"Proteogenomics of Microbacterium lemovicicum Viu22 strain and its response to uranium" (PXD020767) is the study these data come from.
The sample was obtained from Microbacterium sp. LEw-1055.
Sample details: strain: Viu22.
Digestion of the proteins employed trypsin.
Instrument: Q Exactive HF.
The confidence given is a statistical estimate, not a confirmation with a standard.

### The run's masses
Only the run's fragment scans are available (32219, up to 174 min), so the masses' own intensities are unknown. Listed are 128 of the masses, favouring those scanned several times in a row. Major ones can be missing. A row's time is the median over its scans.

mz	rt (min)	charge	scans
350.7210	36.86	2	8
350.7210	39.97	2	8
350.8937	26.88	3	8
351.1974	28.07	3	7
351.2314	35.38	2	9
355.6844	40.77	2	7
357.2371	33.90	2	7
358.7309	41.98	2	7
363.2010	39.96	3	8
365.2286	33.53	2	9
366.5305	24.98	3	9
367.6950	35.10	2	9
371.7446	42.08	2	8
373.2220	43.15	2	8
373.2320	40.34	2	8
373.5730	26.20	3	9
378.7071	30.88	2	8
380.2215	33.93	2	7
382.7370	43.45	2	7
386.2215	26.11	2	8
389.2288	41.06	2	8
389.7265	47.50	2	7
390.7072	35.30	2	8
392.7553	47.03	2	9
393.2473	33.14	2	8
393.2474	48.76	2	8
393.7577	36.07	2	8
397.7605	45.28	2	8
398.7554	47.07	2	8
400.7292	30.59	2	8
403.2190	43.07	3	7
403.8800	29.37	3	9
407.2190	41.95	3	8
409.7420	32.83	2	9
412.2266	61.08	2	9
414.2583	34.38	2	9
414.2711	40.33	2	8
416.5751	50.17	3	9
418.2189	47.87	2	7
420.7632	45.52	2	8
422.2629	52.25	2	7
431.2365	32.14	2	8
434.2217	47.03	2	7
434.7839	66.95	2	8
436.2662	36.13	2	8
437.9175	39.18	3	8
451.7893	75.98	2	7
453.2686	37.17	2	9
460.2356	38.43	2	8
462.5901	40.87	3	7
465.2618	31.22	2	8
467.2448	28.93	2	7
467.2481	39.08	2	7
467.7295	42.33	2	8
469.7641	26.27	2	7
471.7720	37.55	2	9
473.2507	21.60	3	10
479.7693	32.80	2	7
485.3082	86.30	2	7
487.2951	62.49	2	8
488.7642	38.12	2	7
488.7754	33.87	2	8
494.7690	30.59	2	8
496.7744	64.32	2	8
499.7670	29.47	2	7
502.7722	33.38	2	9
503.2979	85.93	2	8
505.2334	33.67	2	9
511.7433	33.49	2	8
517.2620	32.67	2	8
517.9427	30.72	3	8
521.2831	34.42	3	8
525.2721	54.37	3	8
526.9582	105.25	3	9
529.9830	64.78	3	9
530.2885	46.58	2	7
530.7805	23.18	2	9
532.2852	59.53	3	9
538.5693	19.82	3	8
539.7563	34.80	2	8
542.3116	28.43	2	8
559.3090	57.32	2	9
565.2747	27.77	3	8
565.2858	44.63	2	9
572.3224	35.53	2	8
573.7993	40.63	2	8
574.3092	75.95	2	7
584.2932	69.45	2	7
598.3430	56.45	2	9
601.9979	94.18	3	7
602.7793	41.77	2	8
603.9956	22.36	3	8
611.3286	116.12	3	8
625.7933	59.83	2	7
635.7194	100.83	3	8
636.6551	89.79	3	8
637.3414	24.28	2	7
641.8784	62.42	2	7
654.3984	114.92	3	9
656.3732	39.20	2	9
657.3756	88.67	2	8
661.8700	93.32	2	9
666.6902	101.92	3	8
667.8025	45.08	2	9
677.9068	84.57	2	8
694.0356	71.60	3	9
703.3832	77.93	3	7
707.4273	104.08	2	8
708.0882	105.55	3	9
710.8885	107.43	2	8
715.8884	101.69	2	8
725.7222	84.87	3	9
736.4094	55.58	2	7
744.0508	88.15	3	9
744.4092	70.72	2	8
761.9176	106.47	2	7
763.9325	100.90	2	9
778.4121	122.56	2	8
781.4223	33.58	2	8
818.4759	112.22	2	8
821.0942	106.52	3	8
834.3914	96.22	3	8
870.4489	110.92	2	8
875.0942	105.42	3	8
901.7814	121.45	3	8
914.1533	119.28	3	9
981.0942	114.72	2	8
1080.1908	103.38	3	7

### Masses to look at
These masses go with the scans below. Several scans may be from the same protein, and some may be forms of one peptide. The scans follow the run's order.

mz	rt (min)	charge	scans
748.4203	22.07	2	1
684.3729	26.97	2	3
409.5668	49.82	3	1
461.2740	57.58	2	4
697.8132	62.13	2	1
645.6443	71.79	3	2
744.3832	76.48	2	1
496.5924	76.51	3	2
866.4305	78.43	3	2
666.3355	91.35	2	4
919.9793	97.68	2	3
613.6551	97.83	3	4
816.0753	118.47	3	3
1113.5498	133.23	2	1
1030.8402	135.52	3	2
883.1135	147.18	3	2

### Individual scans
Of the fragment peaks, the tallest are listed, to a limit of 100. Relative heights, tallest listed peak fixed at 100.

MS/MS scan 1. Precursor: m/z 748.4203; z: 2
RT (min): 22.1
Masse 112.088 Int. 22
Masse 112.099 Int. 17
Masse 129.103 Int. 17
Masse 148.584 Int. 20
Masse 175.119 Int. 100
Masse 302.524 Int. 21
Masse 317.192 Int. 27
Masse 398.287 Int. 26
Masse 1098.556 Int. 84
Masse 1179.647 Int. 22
Best match: KLRPGEQVAAEAAR
How sure: 60%
Ion assignments: 175.119 [y(1)], 317.192 [y(3)], 1098.556 [y(11)], 398.287 [b(3)], 1179.647 [b(11)], 112.088 [imm. R-NH3]

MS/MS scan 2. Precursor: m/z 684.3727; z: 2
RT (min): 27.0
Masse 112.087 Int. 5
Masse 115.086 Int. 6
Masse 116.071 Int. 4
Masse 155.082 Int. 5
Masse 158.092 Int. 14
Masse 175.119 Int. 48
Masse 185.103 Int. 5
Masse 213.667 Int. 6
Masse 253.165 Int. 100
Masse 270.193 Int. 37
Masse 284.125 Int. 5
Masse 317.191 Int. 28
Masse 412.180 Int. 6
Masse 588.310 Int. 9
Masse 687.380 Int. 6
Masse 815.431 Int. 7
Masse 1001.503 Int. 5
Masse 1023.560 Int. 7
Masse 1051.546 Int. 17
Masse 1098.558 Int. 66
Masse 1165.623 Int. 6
Best match: LRPGEQVAAEAAR
How sure: 99%
Ion assignments: 175.119 [y(1)], 317.191 [y(3)], 588.310 [y(6)], 687.380 [y(7)], 815.431 [y(8)], 1001.503 [y(10)], 1098.558 [y(11)], 270.193 [b(2)], 1051.546 [b(10)], 158.092 [y(1)-NH3], 253.165 [b(2)-NH3], 1023.560 [a(10)], 155.082 [internal PG], 284.125 [internal PGE], 412.180 [internal PGEQ], 112.087 [imm. R-NH3]

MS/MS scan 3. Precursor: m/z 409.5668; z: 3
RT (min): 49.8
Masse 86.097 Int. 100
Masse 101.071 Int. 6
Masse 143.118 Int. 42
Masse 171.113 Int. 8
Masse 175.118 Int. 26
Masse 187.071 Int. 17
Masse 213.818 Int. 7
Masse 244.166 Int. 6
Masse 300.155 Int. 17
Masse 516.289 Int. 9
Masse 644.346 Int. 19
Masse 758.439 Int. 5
Best match: AVGELIQNQVR
How sure: 90%
Ion assignments: 175.118 [y(1)], 516.289 [y(4)], 644.346 [y(5)], 171.113 [b(2)], 143.118 [a(2)], 187.071 [internal GE], 300.155 [internal GEL], 86.097 [imm. L/I], 101.071 [imm. Q]

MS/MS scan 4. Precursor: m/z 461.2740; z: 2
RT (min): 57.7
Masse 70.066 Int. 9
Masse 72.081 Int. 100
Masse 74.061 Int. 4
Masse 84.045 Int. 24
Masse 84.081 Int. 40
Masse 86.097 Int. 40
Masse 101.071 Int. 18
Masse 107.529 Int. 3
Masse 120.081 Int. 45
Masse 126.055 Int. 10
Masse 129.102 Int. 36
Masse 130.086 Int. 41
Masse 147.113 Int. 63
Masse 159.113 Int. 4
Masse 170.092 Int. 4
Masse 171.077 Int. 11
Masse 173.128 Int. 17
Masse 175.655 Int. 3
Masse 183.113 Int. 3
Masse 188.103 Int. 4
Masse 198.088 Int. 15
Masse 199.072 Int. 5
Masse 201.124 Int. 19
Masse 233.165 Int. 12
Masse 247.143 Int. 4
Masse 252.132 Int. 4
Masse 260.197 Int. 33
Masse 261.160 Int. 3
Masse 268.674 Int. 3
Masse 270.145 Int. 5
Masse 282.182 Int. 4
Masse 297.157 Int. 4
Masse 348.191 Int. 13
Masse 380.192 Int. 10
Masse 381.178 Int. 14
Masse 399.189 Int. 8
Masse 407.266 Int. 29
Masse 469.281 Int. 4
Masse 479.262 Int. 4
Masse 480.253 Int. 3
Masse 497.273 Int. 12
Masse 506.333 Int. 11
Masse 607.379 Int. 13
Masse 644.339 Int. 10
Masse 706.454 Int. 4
Best match: QSVTVFLK
How sure: 99%
Ion assignments: 147.113 [y(1)], 260.197 [y(2)], 407.266 [y(3)], 506.333 [y(4)], 607.379 [y(5)], 706.454 [y(6)], 129.102 [y(1)-H2O], 130.086 [y(1)-NH3], 198.088 [b(2)-H2O], 199.072 [b(2)-NH3], 297.157 [b(3)-H2O], 399.189 [b(4)-NH3], 497.273 [b(5)-H2O], 644.339 [b(6)-H2O], 101.071 [a(1)], 188.103 [a(2)], 173.128 [internal VT-CO], 183.113 [internal VT-H2O], 201.124 [internal VT], 233.165 [internal FL-CO], 247.143 [internal VF], 261.160 [internal FL], 348.191 [internal TVF], 72.081 [imm. V], 74.061 [imm. T], 84.045 [imm. Q-NH3], 84.081 [imm. K-NH3], 86.097 [imm. L/I], 120.081 [imm. F]

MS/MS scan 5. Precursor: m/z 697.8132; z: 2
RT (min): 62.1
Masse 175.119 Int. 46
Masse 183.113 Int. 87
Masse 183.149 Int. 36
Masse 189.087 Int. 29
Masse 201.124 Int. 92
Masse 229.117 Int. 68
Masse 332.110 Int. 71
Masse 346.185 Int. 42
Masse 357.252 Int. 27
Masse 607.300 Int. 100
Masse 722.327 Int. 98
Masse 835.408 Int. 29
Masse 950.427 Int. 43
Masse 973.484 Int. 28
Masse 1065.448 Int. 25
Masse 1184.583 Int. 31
Best match: LDTDDIDNFGNR
How sure: 99%
Ion assignments: 175.119 [y(1)], 346.185 [y(3)], 607.300 [y(5)], 722.327 [y(6)], 835.408 [y(7)], 950.427 [y(8)], 1065.448 [y(9)], 229.117 [b(2)], 201.124 [a(2)], 332.110 [internal DTD]

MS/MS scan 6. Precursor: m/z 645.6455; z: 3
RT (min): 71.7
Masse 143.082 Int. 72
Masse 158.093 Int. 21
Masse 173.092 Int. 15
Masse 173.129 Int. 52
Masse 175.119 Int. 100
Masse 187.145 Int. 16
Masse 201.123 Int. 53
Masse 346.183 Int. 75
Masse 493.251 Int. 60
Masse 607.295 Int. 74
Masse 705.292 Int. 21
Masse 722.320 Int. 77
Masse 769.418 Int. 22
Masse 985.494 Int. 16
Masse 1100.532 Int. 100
Relative to scan 5, this peptide measures about 540.30 Da heavier. Shared peaks include that scan's y(1), y(3), y(5) and y(6). Moved by the same mass: scan 5's b(2) to 769.418 (b(7) here).
Best match: AAEIRLDTDDIDNFGNR
How sure: 99%
Ion assignments: 175.119 [y(1)], 346.183 [y(3)], 493.251 [y(4)], 607.295 [y(5)], 722.320 [y(6)], 143.082 [b(2)], 769.418 [b(7)], 985.494 [b(9)], 158.093 [y(1)-NH3], 705.292 [y(6)-NH3]

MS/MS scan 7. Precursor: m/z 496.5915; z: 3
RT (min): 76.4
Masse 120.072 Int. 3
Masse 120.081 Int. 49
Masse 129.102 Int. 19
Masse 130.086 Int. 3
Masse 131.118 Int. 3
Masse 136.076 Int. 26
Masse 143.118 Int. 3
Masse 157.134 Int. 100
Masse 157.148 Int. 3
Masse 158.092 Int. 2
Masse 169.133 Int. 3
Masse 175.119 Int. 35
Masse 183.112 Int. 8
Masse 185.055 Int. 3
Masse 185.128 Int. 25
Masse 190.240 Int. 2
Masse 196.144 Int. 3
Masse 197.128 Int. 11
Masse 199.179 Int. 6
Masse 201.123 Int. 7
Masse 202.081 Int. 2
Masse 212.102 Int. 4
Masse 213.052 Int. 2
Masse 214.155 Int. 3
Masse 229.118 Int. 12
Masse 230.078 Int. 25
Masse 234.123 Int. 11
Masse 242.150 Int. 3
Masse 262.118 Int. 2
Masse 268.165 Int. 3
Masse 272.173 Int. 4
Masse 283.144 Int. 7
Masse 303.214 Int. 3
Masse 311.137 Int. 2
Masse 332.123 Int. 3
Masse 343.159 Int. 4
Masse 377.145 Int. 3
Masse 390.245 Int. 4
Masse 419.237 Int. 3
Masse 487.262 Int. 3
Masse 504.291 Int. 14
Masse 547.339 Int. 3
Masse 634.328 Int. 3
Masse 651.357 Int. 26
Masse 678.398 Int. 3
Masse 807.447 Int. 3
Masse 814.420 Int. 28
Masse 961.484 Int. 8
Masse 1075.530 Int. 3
Best match: ALLDNFYFNSKR
How sure: 99%
Ion assignments: 175.119 [y(1)], 303.214 [y(2)], 390.245 [y(3)], 504.291 [y(4)], 651.357 [y(5)], 814.420 [y(6)], 961.484 [y(7)], 1075.530 [y(8)], 185.128 [b(2)], 158.092 [y(1)-NH3], 487.262 [y(4)-NH3], 634.328 [y(5)-NH3], 157.134 [a(2)], 201.123 [internal LD-CO], 202.081 [internal NS], 229.118 [internal LD], 230.078 [internal DN], 234.123 [internal NF-CO], 262.118 [internal NF], 283.144 [internal FY-CO], 311.137 [internal FY], 343.159 [internal LDN], 377.145 [internal DNF], 120.081 [imm. F], 136.076 [imm. Y]

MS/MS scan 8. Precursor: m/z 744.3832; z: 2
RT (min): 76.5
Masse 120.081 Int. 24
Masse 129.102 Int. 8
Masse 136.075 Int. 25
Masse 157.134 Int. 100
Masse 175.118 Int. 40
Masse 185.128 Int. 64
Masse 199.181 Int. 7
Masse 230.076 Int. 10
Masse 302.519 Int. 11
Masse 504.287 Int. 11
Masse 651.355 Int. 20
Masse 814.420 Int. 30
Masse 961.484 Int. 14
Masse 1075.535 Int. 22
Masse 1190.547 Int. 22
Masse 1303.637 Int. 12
Same neutral mass as scan 7, in a different charge state and at about the same time. Shared peaks include that scan's b(2), y(1), y(4), y(5), y(6), y(7) and y(8).
Best match: ALLDNFYFNSKR
How sure: 99%
Ion assignments: 175.118 [y(1)], 504.287 [y(4)], 651.355 [y(5)], 814.420 [y(6)], 961.484 [y(7)], 1075.535 [y(8)], 1190.547 [y(9)], 1303.637 [y(10)], 185.128 [b(2)], 157.134 [a(2)], 230.076 [internal DN], 120.081 [imm. F], 136.075 [imm. Y]

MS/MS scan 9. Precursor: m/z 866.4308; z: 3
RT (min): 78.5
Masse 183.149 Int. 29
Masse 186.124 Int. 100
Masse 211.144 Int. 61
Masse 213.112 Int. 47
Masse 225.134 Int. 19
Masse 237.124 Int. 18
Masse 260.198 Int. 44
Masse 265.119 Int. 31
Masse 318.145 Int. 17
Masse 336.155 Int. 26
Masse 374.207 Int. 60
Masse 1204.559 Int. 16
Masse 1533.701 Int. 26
Best match: GKTYAAPLYVEAEFMNHQTGEIK
How sure: 60%
Ion assignments: 260.198 [y(2)], 1204.559 [y(10)], 1533.701 [y(13)], 186.124 [b(2)], 318.145 [internal TYA-H2O], 336.155 [internal TYA], 374.207 [internal PLY]

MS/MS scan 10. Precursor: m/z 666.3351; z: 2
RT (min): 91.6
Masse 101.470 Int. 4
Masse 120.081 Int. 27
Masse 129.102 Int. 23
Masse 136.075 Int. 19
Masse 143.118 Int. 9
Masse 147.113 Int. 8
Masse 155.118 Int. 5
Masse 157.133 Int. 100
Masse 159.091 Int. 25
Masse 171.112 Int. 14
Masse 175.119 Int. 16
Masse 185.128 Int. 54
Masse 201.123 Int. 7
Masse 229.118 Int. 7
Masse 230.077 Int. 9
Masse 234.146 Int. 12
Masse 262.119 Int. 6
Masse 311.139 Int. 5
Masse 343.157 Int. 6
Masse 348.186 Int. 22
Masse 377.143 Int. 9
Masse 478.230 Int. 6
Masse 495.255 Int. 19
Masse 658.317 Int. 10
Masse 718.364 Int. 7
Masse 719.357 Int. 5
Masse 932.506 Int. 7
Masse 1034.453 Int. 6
Against scan 8, this peptide measures about 156.10 Da lighter. Recurring here: that scan's b(2). Moved by the same mass: that scan's y(4) to 348.186 (y(3) here), y(5) to 495.255 (y(4) here), y(6) to 658.317 (y(5) here), y(9) to 1034.453 (y(8) here).
Best match: ALLDNFYFNSK
How sure: 99%
Ion assignments: 147.113 [y(1)], 234.146 [y(2)], 348.186 [y(3)], 495.255 [y(4)], 658.317 [y(5)], 1034.453 [y(8)], 185.128 [b(2)], 129.102 [y(1)-H2O], 478.230 [y(4)-NH3], 157.133 [a(2)], 201.123 [internal LD-CO], 229.118 [internal LD], 230.077 [internal DN], 262.119 [internal NF], 311.139 [internal FY], 377.143 [internal DNF], 120.081 [imm. F], 136.075 [imm. Y]

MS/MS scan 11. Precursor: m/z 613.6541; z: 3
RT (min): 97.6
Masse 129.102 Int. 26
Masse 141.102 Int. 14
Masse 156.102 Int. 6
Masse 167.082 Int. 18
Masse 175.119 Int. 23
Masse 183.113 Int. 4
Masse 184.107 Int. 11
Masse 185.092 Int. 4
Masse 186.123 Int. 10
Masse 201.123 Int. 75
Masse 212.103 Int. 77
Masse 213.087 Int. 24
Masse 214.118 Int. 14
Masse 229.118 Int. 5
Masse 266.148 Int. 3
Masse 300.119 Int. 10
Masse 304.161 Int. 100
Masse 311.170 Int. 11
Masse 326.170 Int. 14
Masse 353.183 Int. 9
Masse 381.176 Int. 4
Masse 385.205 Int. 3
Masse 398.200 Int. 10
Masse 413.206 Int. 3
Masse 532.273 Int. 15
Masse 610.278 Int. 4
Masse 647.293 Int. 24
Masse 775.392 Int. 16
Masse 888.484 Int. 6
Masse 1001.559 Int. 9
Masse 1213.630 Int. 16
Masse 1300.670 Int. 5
Best match: DLPNVSPDLLKDLDER
How sure: 99%
Ion assignments: 175.119 [y(1)], 304.161 [y(2)], 532.273 [y(4)], 647.293 [y(5)], 775.392 [y(6)], 1001.559 [y(8)], 1213.630 [y(10)], 1300.670 [y(11)], 229.118 [b(2)], 326.170 [b(3)], 201.123 [a(2)], 167.082 [internal SP-H2O], 184.107 [internal PN-CO], 185.092 [internal SP], 186.123 [internal NV-CO], 212.103 [internal PN], 213.087 [internal PD], 214.118 [internal NV], 300.119 [internal SPD], 311.170 [internal PNV], 398.200 [internal PNVS], 610.278 [internal PNVSPD]

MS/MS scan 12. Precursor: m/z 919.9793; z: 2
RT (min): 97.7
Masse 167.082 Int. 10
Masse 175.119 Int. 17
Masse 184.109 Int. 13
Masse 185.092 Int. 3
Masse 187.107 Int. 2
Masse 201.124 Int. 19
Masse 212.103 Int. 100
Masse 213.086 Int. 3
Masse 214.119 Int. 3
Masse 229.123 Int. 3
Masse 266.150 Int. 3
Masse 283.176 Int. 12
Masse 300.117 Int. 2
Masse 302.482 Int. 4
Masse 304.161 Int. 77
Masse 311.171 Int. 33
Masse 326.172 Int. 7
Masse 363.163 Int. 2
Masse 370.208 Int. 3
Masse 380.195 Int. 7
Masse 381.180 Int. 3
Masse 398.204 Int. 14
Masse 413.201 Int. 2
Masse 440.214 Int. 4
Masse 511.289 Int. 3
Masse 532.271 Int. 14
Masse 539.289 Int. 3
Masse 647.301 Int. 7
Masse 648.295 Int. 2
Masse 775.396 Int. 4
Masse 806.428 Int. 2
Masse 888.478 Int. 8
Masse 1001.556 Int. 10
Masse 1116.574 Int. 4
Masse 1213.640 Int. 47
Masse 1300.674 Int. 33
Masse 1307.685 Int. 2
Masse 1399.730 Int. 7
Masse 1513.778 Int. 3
The same neutral mass as scan 11, at another charge and at about the same time. The peaks in common include that scan's y(1), y(2), y(4), y(5), y(6), y(8), y(10) and y(11).
Best match: DLPNVSPDLLKDLDER
How sure: 99%
Ion assignments: 175.119 [y(1)], 304.161 [y(2)], 532.271 [y(4)], 647.301 [y(5)], 775.396 [y(6)], 888.478 [y(7)], 1001.556 [y(8)], 1116.574 [y(9)], 1213.640 [y(10)], 1300.674 [y(11)], 1399.730 [y(12)], 1513.778 [y(13)], 326.172 [b(3)], 440.214 [b(4)], 539.289 [b(5)], 1307.685 [b(12)], 201.124 [a(2)], 511.289 [a(5)], 167.082 [internal SP-H2O], 184.109 [internal PN-CO], 185.092 [internal SP], 187.107 [internal VS], 212.103 [internal PN], 213.086 [internal PD], 214.119 [internal NV], 300.117 [internal SPD], 311.171 [internal PNV], 398.204 [internal PNVS], 413.201 [internal SPDL]

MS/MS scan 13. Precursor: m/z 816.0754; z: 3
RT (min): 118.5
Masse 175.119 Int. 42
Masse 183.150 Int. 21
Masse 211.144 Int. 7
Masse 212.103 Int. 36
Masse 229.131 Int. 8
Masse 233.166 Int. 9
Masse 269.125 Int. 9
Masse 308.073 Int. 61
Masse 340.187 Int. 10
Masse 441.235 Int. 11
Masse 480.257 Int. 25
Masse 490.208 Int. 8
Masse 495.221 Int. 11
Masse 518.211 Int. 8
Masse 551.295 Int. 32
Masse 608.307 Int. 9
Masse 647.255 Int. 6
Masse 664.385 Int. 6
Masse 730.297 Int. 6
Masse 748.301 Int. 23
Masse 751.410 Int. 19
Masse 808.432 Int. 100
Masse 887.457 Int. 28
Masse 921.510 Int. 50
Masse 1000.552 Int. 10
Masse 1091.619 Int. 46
Best match: M(ox)C(cam)PIETPEGPNIGLIGSLASFAR
How sure: 99%
Ion assignments: 175.119 [y(1)], 480.257 [y(4)], 551.295 [y(5)], 664.385 [y(6)], 751.410 [y(7)], 808.432 [y(8)], 921.510 [y(9)], 1091.619 [y(11)], 308.073 [b(2)], 518.211 [b(4)], 647.255 [b(5)], 748.301 [b(6)], 229.131 [y(2)-NH3], 730.297 [b(6)-H2O], 183.150 [internal PI-CO], 211.144 [internal PI], 212.103 [internal PN], 269.125 [internal GPN], 340.187 [internal PIE], 441.235 [internal PIET], 495.221 [internal PEGPN], 608.307 [internal PEGPNI]

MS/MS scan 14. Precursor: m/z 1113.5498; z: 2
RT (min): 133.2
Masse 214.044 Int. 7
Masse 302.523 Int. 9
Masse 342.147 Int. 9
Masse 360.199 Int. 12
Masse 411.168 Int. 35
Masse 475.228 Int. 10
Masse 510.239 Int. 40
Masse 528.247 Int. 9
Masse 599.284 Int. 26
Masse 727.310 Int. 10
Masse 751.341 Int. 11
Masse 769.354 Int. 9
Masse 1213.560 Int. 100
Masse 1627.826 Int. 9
Best match: (pyro)-QMVSVATSLIPFLEHDDANR
How sure: 90%
Ion assignments: 360.199 [y(3)], 475.228 [y(4)], 727.310 [y(6)], 1213.560 [y(10)], 342.147 [b(3)], 528.247 [b(5)], 599.284 [b(6)], 411.168 [b(4)-H2O], 510.239 [b(5)-H2O], 769.354 [b(8)-H2O]

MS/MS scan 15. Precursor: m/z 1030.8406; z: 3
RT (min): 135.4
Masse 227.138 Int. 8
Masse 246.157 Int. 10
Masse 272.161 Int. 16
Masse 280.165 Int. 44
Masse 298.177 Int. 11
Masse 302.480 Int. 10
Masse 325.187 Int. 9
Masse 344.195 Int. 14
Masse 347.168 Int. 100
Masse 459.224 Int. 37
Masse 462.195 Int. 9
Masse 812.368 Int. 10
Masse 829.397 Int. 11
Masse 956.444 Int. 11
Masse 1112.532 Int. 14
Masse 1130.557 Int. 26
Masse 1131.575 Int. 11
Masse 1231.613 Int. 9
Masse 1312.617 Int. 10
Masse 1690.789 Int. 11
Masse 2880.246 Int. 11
Best match: VATPVFDGAFEDEIAGLLDSTIPNRDGDR
How sure: 60%
Ion assignments: 347.168 [y(3)], 462.195 [y(4)], 829.397 [y(7)], 1130.557 [y(10)], 272.161 [b(3)], 812.368 [y(7)-NH3], 280.165 [internal TPV-H2O], 298.177 [internal TPV], 325.187 [internal IPN], 344.195 [internal PVF], 459.224 [internal PVFD]

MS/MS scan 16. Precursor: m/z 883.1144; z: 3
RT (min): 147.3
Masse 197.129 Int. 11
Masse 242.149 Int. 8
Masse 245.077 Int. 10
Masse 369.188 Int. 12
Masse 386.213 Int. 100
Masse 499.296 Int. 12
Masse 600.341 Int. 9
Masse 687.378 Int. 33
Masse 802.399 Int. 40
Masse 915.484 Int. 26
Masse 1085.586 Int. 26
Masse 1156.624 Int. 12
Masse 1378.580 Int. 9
Best match: VATPVFDGAFEDEIAGLLDSTIPNR
How sure: 90%
Ion assignments: 386.213 [y(3)], 499.296 [y(4)], 600.341 [y(5)], 687.378 [y(6)], 802.399 [y(7)], 915.484 [y(8)], 1085.586 [y(10)], 1156.624 [y(11)], 369.188 [y(3)-NH3], 197.129 [internal PV], 242.149 [internal IAG], 245.077 [internal ED]

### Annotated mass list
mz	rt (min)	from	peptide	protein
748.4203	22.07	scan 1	KLRPGEQVAAEAAR (uncertain)	rpoB, if the peptide is right
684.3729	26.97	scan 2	LRPGEQVAAEAAR	rpoB
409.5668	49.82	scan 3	AVGELIQNQVR	rpoB
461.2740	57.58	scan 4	QSVTVFLK	rpoB
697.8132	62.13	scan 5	LDTDDIDNFGNR	rpoB
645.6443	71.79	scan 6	AAEIRLDTDDIDNFGNR	rpoB
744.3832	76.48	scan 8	ALLDNFYFNSKR	rpoB
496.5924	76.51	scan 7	ALLDNFYFNSKR	rpoB
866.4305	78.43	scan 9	GKTYAAPLYVEAEFMNHQTGEIK (uncertain)	rpoB, if the peptide is right
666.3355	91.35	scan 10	ALLDNFYFNSK	rpoB
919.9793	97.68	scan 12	DLPNVSPDLLKDLDER	a variant or close relative of rpoB
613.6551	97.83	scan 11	DLPNVSPDLLKDLDER	a variant or close relative of rpoB
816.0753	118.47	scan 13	M(ox)C(cam)PIETPEGPNIGLIGSLASFAR	rpoB
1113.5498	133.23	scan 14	(pyro)-QMVSVATSLIPFLEHDDANR	rpoB
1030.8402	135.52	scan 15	VATPVFDGAFEDEIAGLLDSTIPNRDGDR (uncertain)	a variant or close relative of rpoB, if the peptide is right
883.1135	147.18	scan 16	VATPVFDGAFEDEIAGLLDSTIPNR	a variant or close relative of rpoB

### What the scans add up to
- Scans 2, 3, 4, 5, 6, 7, 8, 10, 11, 12, 13, 14 and 16: 11 peptides of DNA-directed RNA polymerase subunit beta (rpoB, A0A4Y3QKB9, Microbacterium testaceum) or of its close relatives. Scans 1, 9 and 15 may belong here too.